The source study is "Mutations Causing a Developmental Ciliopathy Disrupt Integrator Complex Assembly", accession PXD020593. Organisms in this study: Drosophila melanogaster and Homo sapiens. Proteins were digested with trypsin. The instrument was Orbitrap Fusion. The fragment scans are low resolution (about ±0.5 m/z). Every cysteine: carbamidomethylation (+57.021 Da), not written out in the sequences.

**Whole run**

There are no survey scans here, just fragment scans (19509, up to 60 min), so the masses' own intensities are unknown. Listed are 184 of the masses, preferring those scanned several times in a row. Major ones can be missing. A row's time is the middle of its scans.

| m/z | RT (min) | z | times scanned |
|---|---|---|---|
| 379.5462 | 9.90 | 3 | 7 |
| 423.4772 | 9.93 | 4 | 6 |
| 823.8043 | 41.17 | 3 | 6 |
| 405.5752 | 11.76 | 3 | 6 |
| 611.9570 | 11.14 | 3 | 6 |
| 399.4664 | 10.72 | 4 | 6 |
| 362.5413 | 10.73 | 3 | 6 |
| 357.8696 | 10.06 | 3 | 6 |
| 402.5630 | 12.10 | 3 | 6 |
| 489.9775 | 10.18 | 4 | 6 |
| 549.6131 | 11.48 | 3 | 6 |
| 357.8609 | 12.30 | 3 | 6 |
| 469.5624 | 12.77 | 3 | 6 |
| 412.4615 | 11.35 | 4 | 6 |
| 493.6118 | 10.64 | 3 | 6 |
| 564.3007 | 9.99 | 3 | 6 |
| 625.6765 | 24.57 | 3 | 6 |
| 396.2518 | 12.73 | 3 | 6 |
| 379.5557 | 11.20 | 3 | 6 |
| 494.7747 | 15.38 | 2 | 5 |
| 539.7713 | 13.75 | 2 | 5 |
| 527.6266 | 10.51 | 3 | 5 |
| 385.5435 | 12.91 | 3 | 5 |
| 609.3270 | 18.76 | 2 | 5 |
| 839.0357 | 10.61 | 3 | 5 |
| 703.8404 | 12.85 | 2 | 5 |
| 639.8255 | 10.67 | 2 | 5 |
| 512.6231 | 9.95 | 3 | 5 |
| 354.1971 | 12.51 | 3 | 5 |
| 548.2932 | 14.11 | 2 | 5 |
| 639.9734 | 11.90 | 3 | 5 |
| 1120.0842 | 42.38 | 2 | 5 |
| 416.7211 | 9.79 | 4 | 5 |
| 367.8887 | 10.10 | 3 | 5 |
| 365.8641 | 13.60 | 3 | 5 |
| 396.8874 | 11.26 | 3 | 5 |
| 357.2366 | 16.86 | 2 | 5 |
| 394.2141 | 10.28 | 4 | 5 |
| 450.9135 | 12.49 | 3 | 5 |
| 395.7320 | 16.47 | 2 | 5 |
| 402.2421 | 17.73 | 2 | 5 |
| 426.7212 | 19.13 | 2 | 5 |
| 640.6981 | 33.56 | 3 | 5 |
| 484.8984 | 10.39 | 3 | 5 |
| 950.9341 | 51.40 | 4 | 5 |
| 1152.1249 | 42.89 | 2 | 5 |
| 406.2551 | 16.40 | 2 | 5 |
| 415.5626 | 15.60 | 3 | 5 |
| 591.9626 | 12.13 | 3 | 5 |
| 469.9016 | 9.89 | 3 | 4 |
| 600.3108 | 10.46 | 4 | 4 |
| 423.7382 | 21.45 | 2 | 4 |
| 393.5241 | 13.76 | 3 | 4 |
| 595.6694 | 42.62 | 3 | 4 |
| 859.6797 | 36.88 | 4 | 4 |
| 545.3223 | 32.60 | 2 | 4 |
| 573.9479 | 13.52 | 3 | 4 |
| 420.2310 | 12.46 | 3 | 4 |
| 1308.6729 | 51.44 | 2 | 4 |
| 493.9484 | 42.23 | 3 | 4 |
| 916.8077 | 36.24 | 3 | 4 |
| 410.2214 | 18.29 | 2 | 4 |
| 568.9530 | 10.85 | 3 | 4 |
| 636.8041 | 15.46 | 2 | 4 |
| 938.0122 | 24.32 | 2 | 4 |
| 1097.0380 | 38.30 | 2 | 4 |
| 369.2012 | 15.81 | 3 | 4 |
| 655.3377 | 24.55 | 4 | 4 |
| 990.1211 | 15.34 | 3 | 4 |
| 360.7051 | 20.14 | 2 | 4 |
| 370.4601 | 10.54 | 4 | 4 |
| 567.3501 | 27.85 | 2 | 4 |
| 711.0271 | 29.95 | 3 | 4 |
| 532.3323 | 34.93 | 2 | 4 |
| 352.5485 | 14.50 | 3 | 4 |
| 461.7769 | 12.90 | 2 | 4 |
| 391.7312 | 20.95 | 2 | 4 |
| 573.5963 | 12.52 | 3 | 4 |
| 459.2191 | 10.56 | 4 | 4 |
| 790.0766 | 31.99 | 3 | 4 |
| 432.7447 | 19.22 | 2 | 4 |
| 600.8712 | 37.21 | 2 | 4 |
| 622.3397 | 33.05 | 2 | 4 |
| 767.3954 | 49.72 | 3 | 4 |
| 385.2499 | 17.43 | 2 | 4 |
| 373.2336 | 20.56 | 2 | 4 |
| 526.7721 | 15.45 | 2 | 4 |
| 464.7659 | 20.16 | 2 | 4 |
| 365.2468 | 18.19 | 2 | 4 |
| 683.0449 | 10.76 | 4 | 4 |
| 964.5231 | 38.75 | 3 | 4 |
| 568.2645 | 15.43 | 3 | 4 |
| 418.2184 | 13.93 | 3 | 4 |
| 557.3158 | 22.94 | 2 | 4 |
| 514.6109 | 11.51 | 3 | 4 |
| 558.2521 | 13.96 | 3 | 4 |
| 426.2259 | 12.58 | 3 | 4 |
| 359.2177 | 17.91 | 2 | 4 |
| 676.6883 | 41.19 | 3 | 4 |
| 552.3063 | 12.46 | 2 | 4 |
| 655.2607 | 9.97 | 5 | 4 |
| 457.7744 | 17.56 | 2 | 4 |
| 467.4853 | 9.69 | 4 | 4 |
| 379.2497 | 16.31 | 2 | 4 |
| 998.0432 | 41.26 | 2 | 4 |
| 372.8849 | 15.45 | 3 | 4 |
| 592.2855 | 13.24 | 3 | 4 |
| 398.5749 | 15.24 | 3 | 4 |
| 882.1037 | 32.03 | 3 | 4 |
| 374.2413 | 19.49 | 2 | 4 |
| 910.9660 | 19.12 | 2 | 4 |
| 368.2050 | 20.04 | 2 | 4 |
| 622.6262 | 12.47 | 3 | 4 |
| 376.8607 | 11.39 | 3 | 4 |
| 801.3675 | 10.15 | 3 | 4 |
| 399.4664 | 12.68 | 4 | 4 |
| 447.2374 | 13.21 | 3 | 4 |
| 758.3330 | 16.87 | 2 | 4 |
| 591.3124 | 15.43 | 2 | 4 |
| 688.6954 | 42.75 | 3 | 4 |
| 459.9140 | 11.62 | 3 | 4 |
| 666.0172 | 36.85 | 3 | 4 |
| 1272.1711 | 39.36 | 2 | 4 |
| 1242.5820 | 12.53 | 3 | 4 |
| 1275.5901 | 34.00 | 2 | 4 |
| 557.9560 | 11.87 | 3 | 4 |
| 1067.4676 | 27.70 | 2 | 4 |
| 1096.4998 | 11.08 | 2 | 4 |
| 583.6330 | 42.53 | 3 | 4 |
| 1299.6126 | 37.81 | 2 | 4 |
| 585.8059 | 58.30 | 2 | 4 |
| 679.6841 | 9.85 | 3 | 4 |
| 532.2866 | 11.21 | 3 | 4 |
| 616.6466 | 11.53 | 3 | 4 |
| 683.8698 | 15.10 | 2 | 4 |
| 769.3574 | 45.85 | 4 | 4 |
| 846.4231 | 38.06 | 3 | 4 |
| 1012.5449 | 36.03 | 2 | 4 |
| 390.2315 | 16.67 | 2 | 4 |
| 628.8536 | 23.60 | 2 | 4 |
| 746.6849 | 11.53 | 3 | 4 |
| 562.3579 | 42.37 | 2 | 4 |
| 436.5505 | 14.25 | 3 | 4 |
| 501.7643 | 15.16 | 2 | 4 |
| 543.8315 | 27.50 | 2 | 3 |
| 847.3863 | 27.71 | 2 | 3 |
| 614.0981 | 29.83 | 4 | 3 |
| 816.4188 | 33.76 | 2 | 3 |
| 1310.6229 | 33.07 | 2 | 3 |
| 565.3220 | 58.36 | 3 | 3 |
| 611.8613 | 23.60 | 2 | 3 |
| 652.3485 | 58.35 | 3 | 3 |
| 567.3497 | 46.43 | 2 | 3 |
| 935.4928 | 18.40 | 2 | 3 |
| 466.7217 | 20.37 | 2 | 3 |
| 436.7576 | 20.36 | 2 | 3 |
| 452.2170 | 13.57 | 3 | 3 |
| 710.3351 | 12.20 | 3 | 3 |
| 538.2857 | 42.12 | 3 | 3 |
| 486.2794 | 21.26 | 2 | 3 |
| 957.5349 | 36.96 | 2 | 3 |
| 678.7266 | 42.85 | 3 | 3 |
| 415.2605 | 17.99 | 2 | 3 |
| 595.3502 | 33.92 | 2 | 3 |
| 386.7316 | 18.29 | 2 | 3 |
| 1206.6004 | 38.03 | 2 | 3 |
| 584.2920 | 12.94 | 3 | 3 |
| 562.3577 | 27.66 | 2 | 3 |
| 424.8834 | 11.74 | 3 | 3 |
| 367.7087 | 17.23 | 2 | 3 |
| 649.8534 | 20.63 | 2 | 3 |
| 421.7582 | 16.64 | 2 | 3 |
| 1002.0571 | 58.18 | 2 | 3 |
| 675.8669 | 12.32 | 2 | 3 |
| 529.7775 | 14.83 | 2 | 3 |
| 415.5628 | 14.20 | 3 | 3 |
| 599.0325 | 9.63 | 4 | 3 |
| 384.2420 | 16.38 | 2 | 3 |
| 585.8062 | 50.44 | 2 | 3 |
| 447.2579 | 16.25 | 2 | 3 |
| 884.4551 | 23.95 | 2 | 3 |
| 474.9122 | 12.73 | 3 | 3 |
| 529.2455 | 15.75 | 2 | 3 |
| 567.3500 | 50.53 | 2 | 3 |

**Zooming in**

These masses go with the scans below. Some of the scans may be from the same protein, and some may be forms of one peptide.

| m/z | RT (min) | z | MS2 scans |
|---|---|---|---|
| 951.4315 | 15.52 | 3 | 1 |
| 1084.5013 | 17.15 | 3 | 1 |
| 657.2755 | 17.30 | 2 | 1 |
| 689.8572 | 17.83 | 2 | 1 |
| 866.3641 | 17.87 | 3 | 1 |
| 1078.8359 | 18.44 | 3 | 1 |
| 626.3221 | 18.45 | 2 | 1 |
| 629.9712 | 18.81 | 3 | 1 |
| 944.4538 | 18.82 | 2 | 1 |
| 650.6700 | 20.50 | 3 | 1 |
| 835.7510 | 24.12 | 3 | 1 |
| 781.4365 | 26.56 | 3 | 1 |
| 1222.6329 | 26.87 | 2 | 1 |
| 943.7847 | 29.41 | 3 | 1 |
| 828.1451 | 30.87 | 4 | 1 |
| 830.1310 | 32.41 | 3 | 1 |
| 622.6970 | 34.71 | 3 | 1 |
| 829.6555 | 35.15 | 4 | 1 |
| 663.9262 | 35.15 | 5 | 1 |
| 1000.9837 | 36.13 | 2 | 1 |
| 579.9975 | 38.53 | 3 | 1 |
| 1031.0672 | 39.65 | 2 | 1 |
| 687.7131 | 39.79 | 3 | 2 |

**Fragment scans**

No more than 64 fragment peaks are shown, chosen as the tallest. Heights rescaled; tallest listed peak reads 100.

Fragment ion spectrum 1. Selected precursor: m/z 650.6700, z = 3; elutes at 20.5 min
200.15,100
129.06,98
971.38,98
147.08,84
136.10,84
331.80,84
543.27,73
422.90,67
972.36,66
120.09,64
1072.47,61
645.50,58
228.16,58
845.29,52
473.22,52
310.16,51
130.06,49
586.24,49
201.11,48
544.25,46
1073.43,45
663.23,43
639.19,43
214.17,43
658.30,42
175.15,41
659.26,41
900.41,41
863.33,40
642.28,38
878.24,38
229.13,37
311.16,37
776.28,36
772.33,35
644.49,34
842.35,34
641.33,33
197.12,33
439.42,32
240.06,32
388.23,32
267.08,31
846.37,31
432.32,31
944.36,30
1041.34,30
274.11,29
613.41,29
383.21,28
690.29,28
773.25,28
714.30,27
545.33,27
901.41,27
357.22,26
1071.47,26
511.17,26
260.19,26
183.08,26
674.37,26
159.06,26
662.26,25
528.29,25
Peptide matches: {"QLATHELSVEQQLYYK": "highly likely"}
Peak assignments: 129.06 = y1-H2O+; 971.38 = y7+; 147.08 = y1+; 136.10 = immonium Y; 972.36 = y7+ iso1; 473.22 = y3+; 310.16 = y2+; 586.24 = y4+; 214.17 = a2+; 842.35 = y6+; 714.30 = y5+; 662.26 = b6-H2O+

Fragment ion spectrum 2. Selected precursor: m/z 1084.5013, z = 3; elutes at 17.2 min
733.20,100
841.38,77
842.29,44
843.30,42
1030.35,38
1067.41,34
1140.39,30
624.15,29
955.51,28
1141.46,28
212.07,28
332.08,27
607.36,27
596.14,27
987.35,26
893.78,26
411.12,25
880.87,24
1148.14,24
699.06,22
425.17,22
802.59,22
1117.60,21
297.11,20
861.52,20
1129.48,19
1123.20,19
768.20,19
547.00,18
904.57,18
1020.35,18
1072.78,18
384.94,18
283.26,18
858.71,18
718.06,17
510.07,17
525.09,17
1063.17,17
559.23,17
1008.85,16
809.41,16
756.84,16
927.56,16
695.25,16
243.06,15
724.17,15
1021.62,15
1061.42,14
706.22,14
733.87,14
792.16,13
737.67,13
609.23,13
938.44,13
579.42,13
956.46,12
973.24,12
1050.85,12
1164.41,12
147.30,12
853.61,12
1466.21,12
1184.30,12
Peptide matches: {"NYM[+15.9949]MNQQHGAPNAQNAPNLGQNPGQNLGQK at M+1": "more likely than not", "NYMM[+15.9949]NQQHGAPNAQNAPNLGQNPGQNLGQK at M+1": "less likely"}
Peak assignments for the first candidate: 733.20 = y14++; 841.38 = y8+; 842.29 = y8+ iso1; 1030.35 = y20++; 1140.39 = y11+; 955.51 = y9+; 332.08 = y3+; 596.14 = b10++; 893.78 = b16++; 425.17 = b3+; 768.20 = y15++; 858.71 = b15++; 1063.17 = b8+; 559.23 = y5+; 938.44 = y9-NH3+; 956.46 = y9+ iso1; 147.30 = y1+

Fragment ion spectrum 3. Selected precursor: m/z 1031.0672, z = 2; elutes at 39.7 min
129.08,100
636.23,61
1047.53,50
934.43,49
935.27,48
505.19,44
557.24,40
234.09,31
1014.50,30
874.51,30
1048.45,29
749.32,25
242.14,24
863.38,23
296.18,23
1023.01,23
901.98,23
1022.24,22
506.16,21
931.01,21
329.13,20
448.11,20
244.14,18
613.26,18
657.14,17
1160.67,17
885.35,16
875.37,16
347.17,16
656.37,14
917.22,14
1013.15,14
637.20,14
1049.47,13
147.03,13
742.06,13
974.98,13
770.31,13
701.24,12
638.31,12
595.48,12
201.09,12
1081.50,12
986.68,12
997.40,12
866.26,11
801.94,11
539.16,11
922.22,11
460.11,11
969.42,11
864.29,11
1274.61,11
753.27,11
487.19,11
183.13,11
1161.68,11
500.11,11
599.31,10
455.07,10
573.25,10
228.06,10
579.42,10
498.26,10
Peptide matches: {"ISLKDTENIIANLMGTLSK": "almost certain"}
Peak assignments: 129.08 = y1-H2O+; 636.23 = y6+; 1047.53 = y10+; 934.43 = y9+; 505.19 = y5+; 557.24 = b5+; 234.09 = y2+; 1014.50 = b9+; 874.51 = y16++; 1048.45 = y10+ iso1; 749.32 = y7+; 863.38 = y8+; 296.18 = b3-H2O+; 1022.24 = precursor-H2O++; 931.01 = y17++; 329.13 = y3-H2O+; 448.11 = y4+; 1160.67 = y11+; 347.17 = y3+; 637.20 = y6+ iso1; 147.03 = y1+; 770.31 = b7-NH3+; 201.09 = b2+; 997.40 = b9-NH3+; 539.16 = b5-H2O+; 864.29 = y8+ iso1; 1274.61 = y12+; 487.19 = y5-H2O+; 1161.68 = y11+ iso1

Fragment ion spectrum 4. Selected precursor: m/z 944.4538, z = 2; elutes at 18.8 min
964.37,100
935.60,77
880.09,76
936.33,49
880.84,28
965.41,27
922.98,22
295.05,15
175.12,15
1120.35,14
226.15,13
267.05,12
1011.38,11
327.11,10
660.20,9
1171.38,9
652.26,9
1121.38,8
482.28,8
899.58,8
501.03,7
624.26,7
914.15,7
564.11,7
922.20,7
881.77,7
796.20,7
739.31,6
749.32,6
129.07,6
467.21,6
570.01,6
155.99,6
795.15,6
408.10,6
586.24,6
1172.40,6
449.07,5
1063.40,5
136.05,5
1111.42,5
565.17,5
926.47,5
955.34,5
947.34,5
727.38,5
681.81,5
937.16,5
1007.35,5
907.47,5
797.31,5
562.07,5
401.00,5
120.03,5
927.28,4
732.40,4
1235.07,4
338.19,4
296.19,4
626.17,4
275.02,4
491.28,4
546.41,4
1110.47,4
Peptide matches: {"EYRDLTVGGAVTQCYR": "almost certain"}
Peak assignments: 935.60 = precursor-H2O++; 880.09 = y15++; 936.33 = precursor-NH3++; 175.12 = y1+; 1011.38 = y9+; 660.20 = b5-NH3+; 564.11 = b4+; 449.07 = b3+; 136.05 = immonium Y; 727.38 = y5+; 338.19 = y2+; 626.17 = y4+; 275.02 = b2-H2O+; 1110.47 = y10+

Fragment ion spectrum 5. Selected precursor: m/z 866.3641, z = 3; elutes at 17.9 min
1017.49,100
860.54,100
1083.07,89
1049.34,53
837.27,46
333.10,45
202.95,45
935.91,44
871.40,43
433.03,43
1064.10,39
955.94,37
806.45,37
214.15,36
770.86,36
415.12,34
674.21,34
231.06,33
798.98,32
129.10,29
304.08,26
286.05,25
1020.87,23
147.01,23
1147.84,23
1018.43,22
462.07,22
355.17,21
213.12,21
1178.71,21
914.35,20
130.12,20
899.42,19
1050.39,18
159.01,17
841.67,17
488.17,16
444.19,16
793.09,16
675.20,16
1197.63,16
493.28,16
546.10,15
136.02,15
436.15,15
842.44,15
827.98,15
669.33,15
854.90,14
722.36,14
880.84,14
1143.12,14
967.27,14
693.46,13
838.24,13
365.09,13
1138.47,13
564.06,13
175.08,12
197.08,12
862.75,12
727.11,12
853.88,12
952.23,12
Peptide matches: {"SDTEMYESNPEKHPDYPDEWK": "almost certain"}
Peak assignments: 1017.49 = y16++; 860.54 = precursor-H2O+++; 1083.07 = y17++; 1049.34 = y8+; 837.27 = y6+; 333.10 = y2+; 202.95 = b2+; 935.91 = y15++; 871.40 = y14++; 433.03 = b4+; 770.86 = y12++; 674.21 = y5+; 798.98 = y19+++; 129.10 = y1-H2O+; 304.08 = b3+; 286.05 = b3-H2O+; 147.01 = y1+; 1147.84 = y18++; 462.07 = y3+; 1050.39 = y8+ iso1; 159.01 = immonium W; 444.19 = y3-H2O+; 675.20 = y5+ iso1; 546.10 = b5-H2O+; 136.02 = immonium Y; 827.98 = y13++; 722.36 = y11++ or y17+++; 880.84 = b15++; 1138.47 = y18-H2O++; 564.06 = b5+; 727.11 = b6+; 952.23 = y7+

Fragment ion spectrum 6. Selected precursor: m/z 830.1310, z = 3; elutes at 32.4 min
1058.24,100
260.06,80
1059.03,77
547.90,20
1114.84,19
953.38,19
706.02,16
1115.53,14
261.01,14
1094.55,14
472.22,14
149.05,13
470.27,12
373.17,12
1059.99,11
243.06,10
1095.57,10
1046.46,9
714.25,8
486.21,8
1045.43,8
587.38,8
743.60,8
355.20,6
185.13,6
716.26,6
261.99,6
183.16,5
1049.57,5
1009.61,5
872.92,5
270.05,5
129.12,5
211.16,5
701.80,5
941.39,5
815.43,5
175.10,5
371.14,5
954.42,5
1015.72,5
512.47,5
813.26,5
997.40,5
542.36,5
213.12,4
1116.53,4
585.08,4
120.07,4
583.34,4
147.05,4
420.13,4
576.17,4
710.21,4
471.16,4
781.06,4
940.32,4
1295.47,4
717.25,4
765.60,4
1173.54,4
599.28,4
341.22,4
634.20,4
Peptide matches: {"VLQFAAQASHELVPGDIIEPILK": "almost certain"}
Peak assignments: 1058.24 = b20++; 260.06 = y2+; 547.90 = y10++; 1114.84 = b21++; 1094.55 = y10+; 470.27 = y4+; 373.17 = y3+; 243.06 = y2-NH3+; 1095.57 = y10+ iso1; 355.20 = y3-H2O+; 185.13 = a2+; 129.12 = y1-H2O+; 997.40 = y9+; 213.12 = b2+; 120.07 = immonium F; 147.05 = y1+; 1295.47 = b12+; 599.28 = y5+; 341.22 = b3+

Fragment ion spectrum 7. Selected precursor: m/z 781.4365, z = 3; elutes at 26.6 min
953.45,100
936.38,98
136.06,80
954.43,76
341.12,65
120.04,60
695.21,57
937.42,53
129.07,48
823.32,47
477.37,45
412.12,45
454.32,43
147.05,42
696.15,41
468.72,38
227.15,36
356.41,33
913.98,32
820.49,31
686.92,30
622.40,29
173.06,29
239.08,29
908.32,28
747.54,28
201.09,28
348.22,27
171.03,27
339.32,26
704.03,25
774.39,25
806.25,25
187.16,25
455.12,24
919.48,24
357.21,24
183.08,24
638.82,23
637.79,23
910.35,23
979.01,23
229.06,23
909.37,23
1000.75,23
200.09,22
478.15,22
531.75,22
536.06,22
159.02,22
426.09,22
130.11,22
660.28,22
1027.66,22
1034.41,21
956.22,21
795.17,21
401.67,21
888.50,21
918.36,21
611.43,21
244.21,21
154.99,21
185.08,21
Peptide matches: {"VRPNNNQLPENLPQLQNLIK": "almost certain"}
Peak assignments: 953.45 = y8+; 936.38 = b8+; 954.43 = y8+ iso1; 695.21 = b6+; 937.42 = b8+ iso1; 129.07 = y1-H2O+ or b2++; 823.32 = b7+; 477.37 = y8++; 412.12 = b7++; 147.05 = y1+; 468.72 = b8++; 239.08 = b2-NH3+; 348.22 = b6++; 704.03 = y12++; 806.25 = b7-NH3+; 187.16 = y3++; 638.82 = b11++; 918.36 = b8-H2O+; 244.21 = y4++

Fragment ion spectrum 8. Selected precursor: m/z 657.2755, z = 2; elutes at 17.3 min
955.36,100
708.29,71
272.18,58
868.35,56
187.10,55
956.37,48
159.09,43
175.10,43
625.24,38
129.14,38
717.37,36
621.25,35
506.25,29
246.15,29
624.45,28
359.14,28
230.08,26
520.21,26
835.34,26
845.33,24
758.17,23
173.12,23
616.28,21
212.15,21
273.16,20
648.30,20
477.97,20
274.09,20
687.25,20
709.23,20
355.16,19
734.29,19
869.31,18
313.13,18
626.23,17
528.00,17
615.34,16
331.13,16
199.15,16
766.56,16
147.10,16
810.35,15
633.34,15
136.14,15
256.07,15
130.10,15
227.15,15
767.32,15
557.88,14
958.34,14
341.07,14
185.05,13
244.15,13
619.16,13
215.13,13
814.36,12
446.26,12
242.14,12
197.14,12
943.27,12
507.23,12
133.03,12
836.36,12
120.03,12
Peptide matches: {"GDGESCSDFLAR": "almost certain"}
Peak assignments: 955.36 = y8+; 708.29 = y6+; 868.35 = y7+; 956.37 = y8+ iso1; 175.10 = y1+; 621.25 = y5+; 506.25 = y4+; 246.15 = y2+; 359.14 = b4+ or y3+; 230.08 = b3+; 173.12 = b2+; 648.30 = precursor-H2O++; 709.23 = y6+ iso1; 869.31 = y7+ iso1; 331.13 = a4+; 341.07 = b4-H2O+; 446.26 = b5+; 507.23 = y4+ iso1; 120.03 = immonium F

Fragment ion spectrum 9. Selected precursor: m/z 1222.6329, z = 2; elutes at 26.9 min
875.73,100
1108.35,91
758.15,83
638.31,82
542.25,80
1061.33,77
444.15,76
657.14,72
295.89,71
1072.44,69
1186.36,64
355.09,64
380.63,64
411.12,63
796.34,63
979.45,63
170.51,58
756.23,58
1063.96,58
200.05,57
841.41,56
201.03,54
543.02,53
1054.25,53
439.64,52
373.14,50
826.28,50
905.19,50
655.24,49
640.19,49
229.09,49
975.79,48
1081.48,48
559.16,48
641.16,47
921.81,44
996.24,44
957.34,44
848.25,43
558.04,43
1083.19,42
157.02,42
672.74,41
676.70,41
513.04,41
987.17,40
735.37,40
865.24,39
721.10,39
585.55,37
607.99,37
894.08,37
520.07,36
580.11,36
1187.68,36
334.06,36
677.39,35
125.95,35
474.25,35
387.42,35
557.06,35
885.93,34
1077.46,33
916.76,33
Peptide matches: {"SHWFVVEGVQPTVPENPPPLSK": "highly likely"}
Peak assignments: 638.31 = y6+; 444.15 = y4+; 657.14 = b5+; 411.12 = b3+; 756.23 = b6+; 558.04 = b4+; 1077.46 = y10+

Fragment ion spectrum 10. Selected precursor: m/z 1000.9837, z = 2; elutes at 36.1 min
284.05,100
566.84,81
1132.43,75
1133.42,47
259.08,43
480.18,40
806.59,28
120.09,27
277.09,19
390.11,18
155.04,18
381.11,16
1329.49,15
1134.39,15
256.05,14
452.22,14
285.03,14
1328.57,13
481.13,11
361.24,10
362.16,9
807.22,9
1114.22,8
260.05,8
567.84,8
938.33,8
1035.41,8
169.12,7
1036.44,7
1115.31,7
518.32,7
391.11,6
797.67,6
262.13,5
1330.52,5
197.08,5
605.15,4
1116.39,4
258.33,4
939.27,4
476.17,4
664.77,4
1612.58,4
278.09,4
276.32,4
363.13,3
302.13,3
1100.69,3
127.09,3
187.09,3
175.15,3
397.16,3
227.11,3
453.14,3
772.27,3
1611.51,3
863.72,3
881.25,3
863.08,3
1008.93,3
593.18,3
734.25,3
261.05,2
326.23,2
Peptide matches: {"[+42.0106]-SFLPGEPVPPGFEEDVSR": "almost certain"}
Peak assignments: 566.84 = y10++; 1132.43 = y10+; 1133.42 = y10+ iso1; 259.08 = b2-H2O+; 806.59 = y15++; 120.09 = immonium F; 277.09 = b2+; 390.11 = b3+; 1328.57 = y12+; 361.24 = y3+; 938.33 = y8+; 1035.41 = y9+; 518.32 = y9++; 391.11 = b3+ iso1; 262.13 = y2+; 605.15 = y5+; 939.27 = y8+ iso1; 476.17 = y4+; 664.77 = y12++; 175.15 = y1+; 881.25 = y7+; 863.08 = y16++; 734.25 = y6+

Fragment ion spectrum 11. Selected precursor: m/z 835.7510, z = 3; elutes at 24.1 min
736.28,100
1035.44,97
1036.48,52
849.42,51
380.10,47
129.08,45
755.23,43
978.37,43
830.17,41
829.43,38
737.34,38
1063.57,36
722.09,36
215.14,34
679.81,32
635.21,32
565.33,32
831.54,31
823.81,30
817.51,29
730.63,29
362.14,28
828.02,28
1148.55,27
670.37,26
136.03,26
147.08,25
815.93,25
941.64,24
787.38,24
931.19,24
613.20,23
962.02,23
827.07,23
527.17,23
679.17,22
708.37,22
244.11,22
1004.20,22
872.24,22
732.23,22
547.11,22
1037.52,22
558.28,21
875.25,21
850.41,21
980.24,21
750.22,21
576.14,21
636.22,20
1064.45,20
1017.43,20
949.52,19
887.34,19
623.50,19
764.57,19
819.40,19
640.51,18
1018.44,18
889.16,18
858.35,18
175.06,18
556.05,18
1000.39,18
Peptide matches: {"ELHFTEDKEIDLGEITSTNSVK": "almost certain"}
Peak assignments: 736.28 = y7+; 1035.44 = y10+; 1036.48 = y10+ iso1; 849.42 = y8+; 380.10 = b3+; 129.08 = y1-H2O+; 755.23 = y20+++ or b13-H2O++; 978.37 = y9+; 737.34 = y7+ iso1; 1063.57 = y19++; 215.14 = a2+; 635.21 = y6+; 565.33 = b9++; 817.51 = y15++; 362.14 = b3-H2O+; 1148.55 = y11+; 670.37 = b11-H2O++; 147.08 = y1+; 527.17 = b4+; 679.17 = b11++; 872.24 = b7+; 850.41 = y8+ iso1; 1017.43 = y10-H2O+; 764.57 = b13++; 1000.39 = b8+

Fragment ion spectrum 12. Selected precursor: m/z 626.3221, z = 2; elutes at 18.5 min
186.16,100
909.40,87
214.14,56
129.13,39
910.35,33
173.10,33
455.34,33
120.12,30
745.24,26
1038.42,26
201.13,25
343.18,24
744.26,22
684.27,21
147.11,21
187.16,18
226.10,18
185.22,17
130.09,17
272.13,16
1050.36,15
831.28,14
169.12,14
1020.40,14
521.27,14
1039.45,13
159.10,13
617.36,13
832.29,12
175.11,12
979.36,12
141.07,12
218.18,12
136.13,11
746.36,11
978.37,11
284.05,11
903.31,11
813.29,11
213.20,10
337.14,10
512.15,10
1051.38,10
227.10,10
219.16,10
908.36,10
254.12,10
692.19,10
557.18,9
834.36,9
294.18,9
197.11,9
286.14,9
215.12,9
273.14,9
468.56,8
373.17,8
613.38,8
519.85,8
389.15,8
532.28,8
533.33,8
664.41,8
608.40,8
Peptide matches: {"NVEPQYGFVAK": "almost certain"}
Peak assignments: 186.16 = a2+; 909.40 = y8+; 214.14 = b2+; 129.13 = y1-H2O+; 910.35 = y8+ iso1; 455.34 = y8++; 120.12 = immonium F; 1038.42 = y9+; 201.13 = y2-NH3+; 343.18 = b3+; 684.27 = y6+; 147.11 = y1+; 521.27 = y5+; 1039.45 = y9+ iso1; 617.36 = precursor-H2O++; 218.18 = y2+; 136.13 = immonium Y; 197.11 = b2-NH3+; 519.85 = y9++

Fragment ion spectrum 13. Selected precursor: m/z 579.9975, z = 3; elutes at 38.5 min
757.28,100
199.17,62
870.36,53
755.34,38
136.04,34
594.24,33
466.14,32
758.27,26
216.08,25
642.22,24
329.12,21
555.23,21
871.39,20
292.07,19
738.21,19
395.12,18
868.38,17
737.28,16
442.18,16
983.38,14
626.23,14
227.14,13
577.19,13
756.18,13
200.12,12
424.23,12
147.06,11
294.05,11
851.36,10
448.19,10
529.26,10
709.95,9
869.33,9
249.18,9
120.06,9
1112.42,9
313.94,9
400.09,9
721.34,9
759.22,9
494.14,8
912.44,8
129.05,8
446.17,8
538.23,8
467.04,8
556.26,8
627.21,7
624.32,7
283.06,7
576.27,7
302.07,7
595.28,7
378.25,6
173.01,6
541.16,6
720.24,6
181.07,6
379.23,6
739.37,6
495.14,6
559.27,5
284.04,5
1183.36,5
Peptide matches: {"LITNIAEIIYQATFK": "almost certain"}
Peak assignments: 757.28 = y6+; 199.17 = a2+; 870.36 = y7+; 755.34 = b7+; 136.04 = immonium Y; 594.24 = y5+; 466.14 = y4+; 758.27 = y6+ iso1; 555.23 = b5+; 871.39 = y7+ iso1; 395.12 = y3+; 868.38 = b8+; 737.28 = b7-H2O+; 442.18 = b4+; 983.38 = y8+; 626.23 = b6+; 227.14 = b2+; 577.19 = y5-NH3+; 756.18 = b7+ iso1; 424.23 = b4-H2O+; 147.06 = y1+; 294.05 = y2+; 851.36 = b8-NH3+; 448.19 = y4-H2O+; 869.33 = b8+ iso1; 120.06 = immonium F; 1112.42 = y9+; 129.05 = y1-H2O+; 538.23 = b5-NH3+; 467.04 = y4+ iso1; 556.26 = b5+ iso1; 627.21 = b6+ iso1; 576.27 = y5-H2O+; 595.28 = y5+ iso1; 378.25 = b7++

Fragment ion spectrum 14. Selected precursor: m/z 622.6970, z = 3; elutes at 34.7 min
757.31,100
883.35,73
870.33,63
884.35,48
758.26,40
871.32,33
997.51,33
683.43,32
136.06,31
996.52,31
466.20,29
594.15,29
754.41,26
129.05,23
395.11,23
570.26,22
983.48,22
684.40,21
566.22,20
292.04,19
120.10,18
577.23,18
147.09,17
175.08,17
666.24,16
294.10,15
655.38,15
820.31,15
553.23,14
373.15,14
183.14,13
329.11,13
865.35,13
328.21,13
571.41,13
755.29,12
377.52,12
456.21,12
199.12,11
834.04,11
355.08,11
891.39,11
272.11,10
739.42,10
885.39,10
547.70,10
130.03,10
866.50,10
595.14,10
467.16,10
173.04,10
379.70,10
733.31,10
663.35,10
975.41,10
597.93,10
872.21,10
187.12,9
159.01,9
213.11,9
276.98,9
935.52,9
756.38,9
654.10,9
Relative to scan 13, the neutral mass is about 128.10 Da heavier. The peaks in common include that scan's y1+, y2+, y3+, y4+, y5+, y6+, y7+ and y8+. Shifted by that mass: scan 13's b4+ to 570.26 (b5+ here), b5+ to 683.43 (b6+ here), b6+ to 754.41 (b7+ here), b7+ to 883.35 (b8+ here), b8+ to 996.52 (b9+ here).
Peptide matches: {"KLITNIAEIIYQATFK": "almost certain"}
Peak assignments: 757.31 = y6+; 883.35 = b8+; 870.33 = y7+; 884.35 = b8+ iso1; 758.26 = y6+ iso1; 871.32 = y7+ iso1; 683.43 = b6+; 136.06 = immonium Y; 996.52 = b9+; 466.20 = y4+; 594.15 = y5+; 754.41 = b7+; 129.05 = y1-H2O+; 395.11 = y3+; 570.26 = b5+; 983.48 = y8+; 120.10 = immonium F; 577.23 = y5-NH3+; 147.09 = y1+; 294.10 = y2+; 655.38 = a6+; 553.23 = b5-NH3+; 755.29 = b7+ iso1; 456.21 = b4+; 595.14 = y5+ iso1; 467.16 = y4+ iso1

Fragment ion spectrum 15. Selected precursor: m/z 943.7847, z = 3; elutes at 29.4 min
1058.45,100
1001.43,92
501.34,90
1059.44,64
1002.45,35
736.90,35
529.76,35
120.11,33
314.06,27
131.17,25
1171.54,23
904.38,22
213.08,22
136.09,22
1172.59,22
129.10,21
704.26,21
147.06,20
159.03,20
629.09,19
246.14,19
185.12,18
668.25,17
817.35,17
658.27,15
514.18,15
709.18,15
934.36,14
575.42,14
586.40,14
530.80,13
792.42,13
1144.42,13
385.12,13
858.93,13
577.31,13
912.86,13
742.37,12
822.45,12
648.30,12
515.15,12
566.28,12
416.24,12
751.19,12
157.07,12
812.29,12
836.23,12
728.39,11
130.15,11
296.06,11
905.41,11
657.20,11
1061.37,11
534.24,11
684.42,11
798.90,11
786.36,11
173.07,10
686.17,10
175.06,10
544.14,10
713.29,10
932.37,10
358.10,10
Peptide matches: {"SAPDTAEDYKNDFGFLGPSLCQAVVK": "almost certain"}
Peak assignments: 1058.45 = y10+; 1001.43 = y9+; 501.34 = y9++; 1059.44 = y10+ iso1; 1002.45 = y9+ iso1; 529.76 = y10++; 120.11 = immonium F; 1171.54 = y11+; 904.38 = y8+; 136.09 = immonium Y; 704.26 = y6+; 147.06 = y1+; 159.03 = b2+; 246.14 = y2+; 817.35 = y7+; 586.40 = y11++; 1144.42 = y20++; 858.93 = y23+++; 416.24 = y4+; 905.41 = y8+ iso1; 1061.37 = b10-NH3+; 173.07 = y3++; 544.14 = y5+

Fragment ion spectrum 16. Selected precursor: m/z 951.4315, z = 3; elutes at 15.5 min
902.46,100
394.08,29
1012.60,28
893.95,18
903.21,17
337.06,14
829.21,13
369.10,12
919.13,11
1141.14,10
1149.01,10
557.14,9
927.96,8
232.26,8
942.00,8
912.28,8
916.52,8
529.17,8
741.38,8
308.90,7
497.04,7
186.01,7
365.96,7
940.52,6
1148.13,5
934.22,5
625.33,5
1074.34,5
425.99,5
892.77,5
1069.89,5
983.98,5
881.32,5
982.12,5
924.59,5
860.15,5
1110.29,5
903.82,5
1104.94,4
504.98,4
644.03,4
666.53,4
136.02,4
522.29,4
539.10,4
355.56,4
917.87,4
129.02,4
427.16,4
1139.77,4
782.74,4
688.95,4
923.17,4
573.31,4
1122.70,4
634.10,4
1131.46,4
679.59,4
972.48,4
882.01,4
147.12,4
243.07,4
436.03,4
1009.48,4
Peptide matches: {"[-17.0265]-QPGAGYSNAGYPGQQQQQQQQQQHGR": "almost certain"}
Peak assignments: 902.46 = y15++; 394.08 = b5+; 1012.60 = y17++; 893.95 = y15-NH3++; 337.06 = b4+; 829.21 = b9+; 369.10 = y3+; 1149.01 = y20++; 557.14 = b6+; 529.17 = a6+; 625.33 = y5+; 983.98 = y16++; 881.32 = y7+; 1104.94 = y19++; 136.02 = immonium Y; 539.10 = b6-H2O+; 1009.48 = y8+

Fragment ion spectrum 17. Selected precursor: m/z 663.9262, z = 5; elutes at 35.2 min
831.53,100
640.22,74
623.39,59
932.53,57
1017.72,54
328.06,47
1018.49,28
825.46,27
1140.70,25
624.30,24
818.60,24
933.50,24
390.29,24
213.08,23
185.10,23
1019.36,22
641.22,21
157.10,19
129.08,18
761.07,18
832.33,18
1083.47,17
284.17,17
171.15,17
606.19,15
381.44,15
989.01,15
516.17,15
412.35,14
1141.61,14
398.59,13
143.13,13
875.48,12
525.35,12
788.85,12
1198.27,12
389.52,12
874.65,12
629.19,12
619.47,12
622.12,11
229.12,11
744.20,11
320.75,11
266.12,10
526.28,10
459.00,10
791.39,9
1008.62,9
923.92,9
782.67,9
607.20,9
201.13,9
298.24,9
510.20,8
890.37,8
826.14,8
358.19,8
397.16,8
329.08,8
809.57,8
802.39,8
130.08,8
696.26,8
Peptide matches: {"LGLQNNPSPDDMGIDLDELMKEVEHQLHK": "almost certain"}
Peak assignments: 831.53 = y21+++; 640.22 = b6+; 623.39 = b6-NH3+; 932.53 = y15++; 1017.72 = y17++; 624.30 = b6-NH3+ iso1; 818.60 = y13++; 641.22 = b6+ iso1; 129.08 = y1-H2O+; 761.07 = y12++ or y19+++; 1083.47 = y18++; 284.17 = y2+ or b3+; 171.15 = b2+; 989.01 = y16++; 412.35 = b4+; 525.35 = y4+; 1198.27 = y20++; 622.12 = y15+++ or b6-H2O+; 266.12 = b3-H2O+ or y2-H2O+; 791.39 = y6+; 890.37 = y7+; 397.16 = y3+; 809.57 = y13-H2O++; 696.26 = y11++

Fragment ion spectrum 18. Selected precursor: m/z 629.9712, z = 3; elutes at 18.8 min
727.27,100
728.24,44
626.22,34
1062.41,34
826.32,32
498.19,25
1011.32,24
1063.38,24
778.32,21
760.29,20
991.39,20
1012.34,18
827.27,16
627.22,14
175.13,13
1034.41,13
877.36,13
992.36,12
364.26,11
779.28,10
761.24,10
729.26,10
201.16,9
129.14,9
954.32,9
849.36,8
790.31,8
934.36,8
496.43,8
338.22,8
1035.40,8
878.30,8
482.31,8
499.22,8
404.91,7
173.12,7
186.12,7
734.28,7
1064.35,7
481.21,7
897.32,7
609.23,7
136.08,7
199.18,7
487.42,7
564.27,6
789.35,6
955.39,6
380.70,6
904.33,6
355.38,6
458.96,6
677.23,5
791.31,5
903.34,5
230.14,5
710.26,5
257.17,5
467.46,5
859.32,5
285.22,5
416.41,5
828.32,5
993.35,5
Same neutral mass as scan 4, in a different charge state and at about the same time. Shared peaks include that scan's b4+, y1+, y2+, y4+, y5+ and y9+.
Peptide matches: {"EYRDLTVGGAVTQCYR": "almost certain"}
Peak assignments: 727.27 = y5+; 728.24 = y5+ iso1; 626.22 = y4+; 1062.41 = b10+; 826.32 = y6+; 498.19 = y3+; 1011.32 = y9+; 1063.38 = b10+ iso1; 778.32 = b6+; 760.29 = b6-H2O+; 991.39 = b9+; 1012.34 = y9+ iso1; 827.27 = y6+ iso1; 627.22 = y4+ iso1; 175.13 = y1+; 877.36 = b7+; 992.36 = b9+ iso1; 364.26 = y5++; 779.28 = b6+ iso1; 954.32 = y8+; 849.36 = a7+; 934.36 = b8+; 496.43 = b9++; 338.22 = y2+; 878.30 = b7+ iso1; 499.22 = y3+ iso1; 481.21 = y3-NH3+; 897.32 = y7+; 609.23 = y4-NH3+; 136.08 = immonium Y; 564.27 = b4+; 789.35 = y14-H2O++; 955.39 = y8+ iso1; 677.23 = b5+; 710.26 = y5-NH3+; 859.32 = b7-H2O+

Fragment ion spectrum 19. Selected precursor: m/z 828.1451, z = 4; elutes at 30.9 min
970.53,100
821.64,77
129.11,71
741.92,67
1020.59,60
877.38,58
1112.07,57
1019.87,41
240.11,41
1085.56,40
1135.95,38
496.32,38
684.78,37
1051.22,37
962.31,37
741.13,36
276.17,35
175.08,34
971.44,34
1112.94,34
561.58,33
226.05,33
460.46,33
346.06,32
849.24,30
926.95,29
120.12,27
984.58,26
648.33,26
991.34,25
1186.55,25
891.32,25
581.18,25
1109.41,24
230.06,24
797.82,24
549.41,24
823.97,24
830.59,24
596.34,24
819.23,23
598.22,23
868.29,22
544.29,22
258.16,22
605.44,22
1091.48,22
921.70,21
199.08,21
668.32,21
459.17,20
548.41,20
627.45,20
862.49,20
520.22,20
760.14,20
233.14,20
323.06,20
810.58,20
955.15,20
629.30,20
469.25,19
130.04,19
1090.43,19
Peptide matches: {"NDKPGPNSQTTMVSEEIIMQFLNSKEDEK": "almost certain"}
Peak assignments: 970.53 = y16++; 129.11 = y1-H2O+; 1019.87 = y17++; 1085.56 = y18++; 1135.95 = y19++; 684.78 = y11++; 962.31 = y8+; 276.17 = y2+; 849.24 = y7+; 926.95 = y15++; 120.12 = immonium F; 648.33 = y5+; 1186.55 = y20++; 581.18 = a6+; 1109.41 = y9+; 230.06 = b2+; 797.82 = y13++; 1091.48 = y9-H2O+; 862.49 = y14++; 520.22 = y4+ or b10++

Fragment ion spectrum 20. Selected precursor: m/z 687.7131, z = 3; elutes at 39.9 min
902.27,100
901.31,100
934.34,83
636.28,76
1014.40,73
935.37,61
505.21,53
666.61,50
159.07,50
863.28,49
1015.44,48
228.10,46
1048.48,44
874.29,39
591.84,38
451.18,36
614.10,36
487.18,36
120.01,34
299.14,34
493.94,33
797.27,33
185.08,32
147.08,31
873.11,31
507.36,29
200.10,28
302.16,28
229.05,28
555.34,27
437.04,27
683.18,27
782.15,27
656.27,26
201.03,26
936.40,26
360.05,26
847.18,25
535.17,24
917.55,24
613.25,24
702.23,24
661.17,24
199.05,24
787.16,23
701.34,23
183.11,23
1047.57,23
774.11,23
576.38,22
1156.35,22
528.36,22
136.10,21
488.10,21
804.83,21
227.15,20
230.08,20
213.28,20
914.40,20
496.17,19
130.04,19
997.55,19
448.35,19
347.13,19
The same neutral mass as scan 3, at another charge and at about the same time. Recurring here: that scan's y1+, y3+, y5+, y6+, y8+, y9+, y10+ and y16++.
Peptide matches: {"ISLKDTENIIANLMGTLSK": "almost certain"}
Peak assignments: 901.31 = b8+; 934.34 = y9+; 636.28 = y6+; 1014.40 = b9+; 935.37 = y9+ iso1; 505.21 = y5+; 863.28 = y8+; 1015.44 = b9+ iso1; 874.29 = y16++; 451.18 = b8++; 147.08 = y1+; 555.34 = b10-H2O++; 702.23 = y13++; 787.16 = b7+; 1047.57 = y10+; 914.40 = b17++; 130.04 = y1-NH3+; 347.13 = y3+

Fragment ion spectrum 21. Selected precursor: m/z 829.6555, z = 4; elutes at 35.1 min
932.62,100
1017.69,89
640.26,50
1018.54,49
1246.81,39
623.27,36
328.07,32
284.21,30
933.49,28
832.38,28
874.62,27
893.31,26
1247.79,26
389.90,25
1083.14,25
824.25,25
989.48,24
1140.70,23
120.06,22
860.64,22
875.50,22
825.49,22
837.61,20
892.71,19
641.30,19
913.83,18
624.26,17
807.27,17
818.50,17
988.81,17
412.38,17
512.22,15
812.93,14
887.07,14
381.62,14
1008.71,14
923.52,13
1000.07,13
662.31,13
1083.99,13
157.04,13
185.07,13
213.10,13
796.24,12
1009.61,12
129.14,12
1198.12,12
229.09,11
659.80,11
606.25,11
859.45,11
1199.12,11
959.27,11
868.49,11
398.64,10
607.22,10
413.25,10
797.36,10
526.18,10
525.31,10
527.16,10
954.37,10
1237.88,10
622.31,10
The same neutral mass as scan 17, in a different charge state and at about the same time. Recurring here: that scan's b6+, y4+, y13++, y15++, y16++, y17++, y18++ and y20++.
Peptide matches: {"LGLQNNPSPDDMGIDLDELMKEVEHQLHK": "almost certain"}
Peak assignments: 932.62 = y15++; 1017.69 = y17++; 640.26 = b6+; 1246.81 = y21++; 623.27 = b6-NH3+; 284.21 = y2+ or b3+; 1083.14 = y18++; 824.25 = b8+; 989.48 = y16++; 860.64 = y22+++; 641.30 = b6+ iso1; 624.26 = b6-NH3+ iso1; 807.27 = b8-NH3+; 818.50 = y13++; 412.38 = b4+; 662.31 = y5+; 129.14 = y1-H2O+; 1198.12 = y20++; 659.80 = y16+++; 526.18 = b5+; 525.31 = y4+; 622.31 = b6-H2O+ or y15+++

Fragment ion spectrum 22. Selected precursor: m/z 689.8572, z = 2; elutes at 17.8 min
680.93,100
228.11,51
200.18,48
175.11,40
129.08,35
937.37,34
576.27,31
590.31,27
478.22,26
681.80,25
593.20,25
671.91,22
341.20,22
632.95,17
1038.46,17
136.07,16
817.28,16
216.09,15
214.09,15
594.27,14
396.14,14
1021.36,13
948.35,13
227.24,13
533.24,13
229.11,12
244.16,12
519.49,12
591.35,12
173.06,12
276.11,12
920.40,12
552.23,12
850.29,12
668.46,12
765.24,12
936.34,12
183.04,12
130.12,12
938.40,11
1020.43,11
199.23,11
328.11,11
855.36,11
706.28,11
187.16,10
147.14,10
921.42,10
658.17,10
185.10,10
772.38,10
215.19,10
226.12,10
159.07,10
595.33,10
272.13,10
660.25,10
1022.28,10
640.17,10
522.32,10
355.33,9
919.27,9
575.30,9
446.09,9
Peptide matches: {"NLITATGDDFRR": "almost certain"}
Peak assignments: 680.93 = precursor-H2O++; 228.11 = b2+; 200.18 = a2+; 175.11 = y1+; 937.37 = y8+; 576.27 = y10++ or y4-NH3+; 478.22 = y3+; 593.20 = y4+; 341.20 = b3+; 632.95 = y11++; 1038.46 = y9+; 920.40 = y8-NH3+; 765.24 = y6+; 938.40 = y8+ iso1; 1020.43 = y9-H2O+ or a10+; 575.30 = y4-H2O+

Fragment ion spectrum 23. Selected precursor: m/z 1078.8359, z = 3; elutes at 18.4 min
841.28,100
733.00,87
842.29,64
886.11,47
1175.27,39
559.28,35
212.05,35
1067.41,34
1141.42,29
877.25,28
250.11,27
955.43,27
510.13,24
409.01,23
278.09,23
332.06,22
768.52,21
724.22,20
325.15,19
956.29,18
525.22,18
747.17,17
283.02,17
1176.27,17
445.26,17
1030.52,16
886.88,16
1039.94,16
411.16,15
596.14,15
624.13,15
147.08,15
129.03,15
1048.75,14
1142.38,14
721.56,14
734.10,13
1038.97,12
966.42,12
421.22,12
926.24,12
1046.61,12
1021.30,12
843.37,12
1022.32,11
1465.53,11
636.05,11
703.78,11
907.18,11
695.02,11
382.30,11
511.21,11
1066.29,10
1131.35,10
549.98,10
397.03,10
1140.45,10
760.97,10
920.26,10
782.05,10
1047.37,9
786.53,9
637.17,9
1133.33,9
Peptide matches: {"NYMMNQQHGAPNAQNAPNLGQNPGQNLGQK": "almost certain"}
Peak assignments: 841.28 = y8+; 733.00 = y14++; 842.29 = y8+ iso1; 886.11 = b16++; 1175.27 = b10+; 559.28 = y5+; 1067.41 = b20-H2O++; 250.11 = a2+; 955.43 = y9+; 409.01 = b3+; 278.09 = b2+; 332.06 = y3+; 768.52 = y15++; 956.29 = y9+ iso1; 1176.27 = b10+ iso1; 445.26 = y4+; 1030.52 = y20++; 147.08 = y1+; 129.03 = y1-H2O+; 1038.97 = b19-H2O++; 421.22 = y8++; 636.05 = b5-H2O+; 1066.29 = y21++; 1140.45 = y11+ or b21++; 782.05 = b6+

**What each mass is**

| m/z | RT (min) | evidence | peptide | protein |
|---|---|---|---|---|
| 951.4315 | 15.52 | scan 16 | [-17.0265]-QPGAGYSNAGYPGQQQQQQQQQQHGR | CG7065 |
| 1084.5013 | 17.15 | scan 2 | NYM[+15.9949]MNQQHGAPNAQNAPNLGQNPGQNLGQK at M+1 (site uncertain) | CG7065 |
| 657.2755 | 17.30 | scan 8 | GDGESCSDFLAR | CG7065 |
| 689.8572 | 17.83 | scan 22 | NLITATGDDFRR | CG7065 |
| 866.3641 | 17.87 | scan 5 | SDTEMYESNPEKHPDYPDEWK | CG7065 |
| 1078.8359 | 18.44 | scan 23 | NYMMNQQHGAPNAQNAPNLGQNPGQNLGQK | CG7065 |
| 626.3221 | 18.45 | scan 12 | NVEPQYGFVAK | Taf6 |
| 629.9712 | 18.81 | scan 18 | EYRDLTVGGAVTQCYR | RpL18A |
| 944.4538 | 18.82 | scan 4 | EYRDLTVGGAVTQCYR | RpL18A |
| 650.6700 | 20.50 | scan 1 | QLATHELSVEQQLYYK | Taf6 |
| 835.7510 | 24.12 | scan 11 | ELHFTEDKEIDLGEITSTNSVK | Taf6 |
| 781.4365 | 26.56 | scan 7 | VRPNNNQLPENLPQLQNLIK | Mys45A |
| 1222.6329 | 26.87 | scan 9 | SHWFVVEGVQPTVPENPPPLSK | Taf6 |
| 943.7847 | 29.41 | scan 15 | SAPDTAEDYKNDFGFLGPSLCQAVVK | Taf6 |
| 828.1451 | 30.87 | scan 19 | NDKPGPNSQTTMVSEEIIMQFLNSKEDEK | eIF3g1 |
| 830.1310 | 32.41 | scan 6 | VLQFAAQASHELVPGDIIEPILK | Mys45A |
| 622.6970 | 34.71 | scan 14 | KLITNIAEIIYQATFK | CG7065 |
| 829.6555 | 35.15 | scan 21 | LGLQNNPSPDDMGIDLDELMKEVEHQLHK | CG7065 |
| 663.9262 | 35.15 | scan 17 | LGLQNNPSPDDMGIDLDELMKEVEHQLHK | CG7065 |
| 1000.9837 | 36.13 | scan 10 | [+42.0106]-SFLPGEPVPPGFEEDVSR | CG7065 |
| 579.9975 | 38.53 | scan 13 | LITNIAEIIYQATFK | CG7065 |
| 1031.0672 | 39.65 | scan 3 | ISLKDTENIIANLMGTLSK | CG7065 |
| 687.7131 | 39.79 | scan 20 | ISLKDTENIIANLMGTLSK | CG7065 |

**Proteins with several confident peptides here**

- Scans 1, 9, 11, 12 and 15: 5 peptides of Transcription initiation factor TFIID subunit 6 (Taf6, P49847, Drosophila melanogaster). These scans cover residues 86-96, 110-131, 140-161, 205-220 and 435-460 of its 606 residues.
- Scans 2, 3, 5, 8, 10, 13, 14, 16, 17, 20, 21, 22 and 23: 10 peptides of Uncharacterized protein CG7065 (CG7065, Q7YZA2, Drosophila melanogaster). These scans cover residues 2-19, 126-137, 293-313, 678-693, 777-805, 888-899, 1043-1061 and 1075-1130 of its 1231 residues.
- Scans 6 and 7: 2 peptides of Protein SDA1 homolog (Mys45A, Q7KKH3, Drosophila melanogaster). These scans cover residues 2-21 and 353-375 of its 712 residues.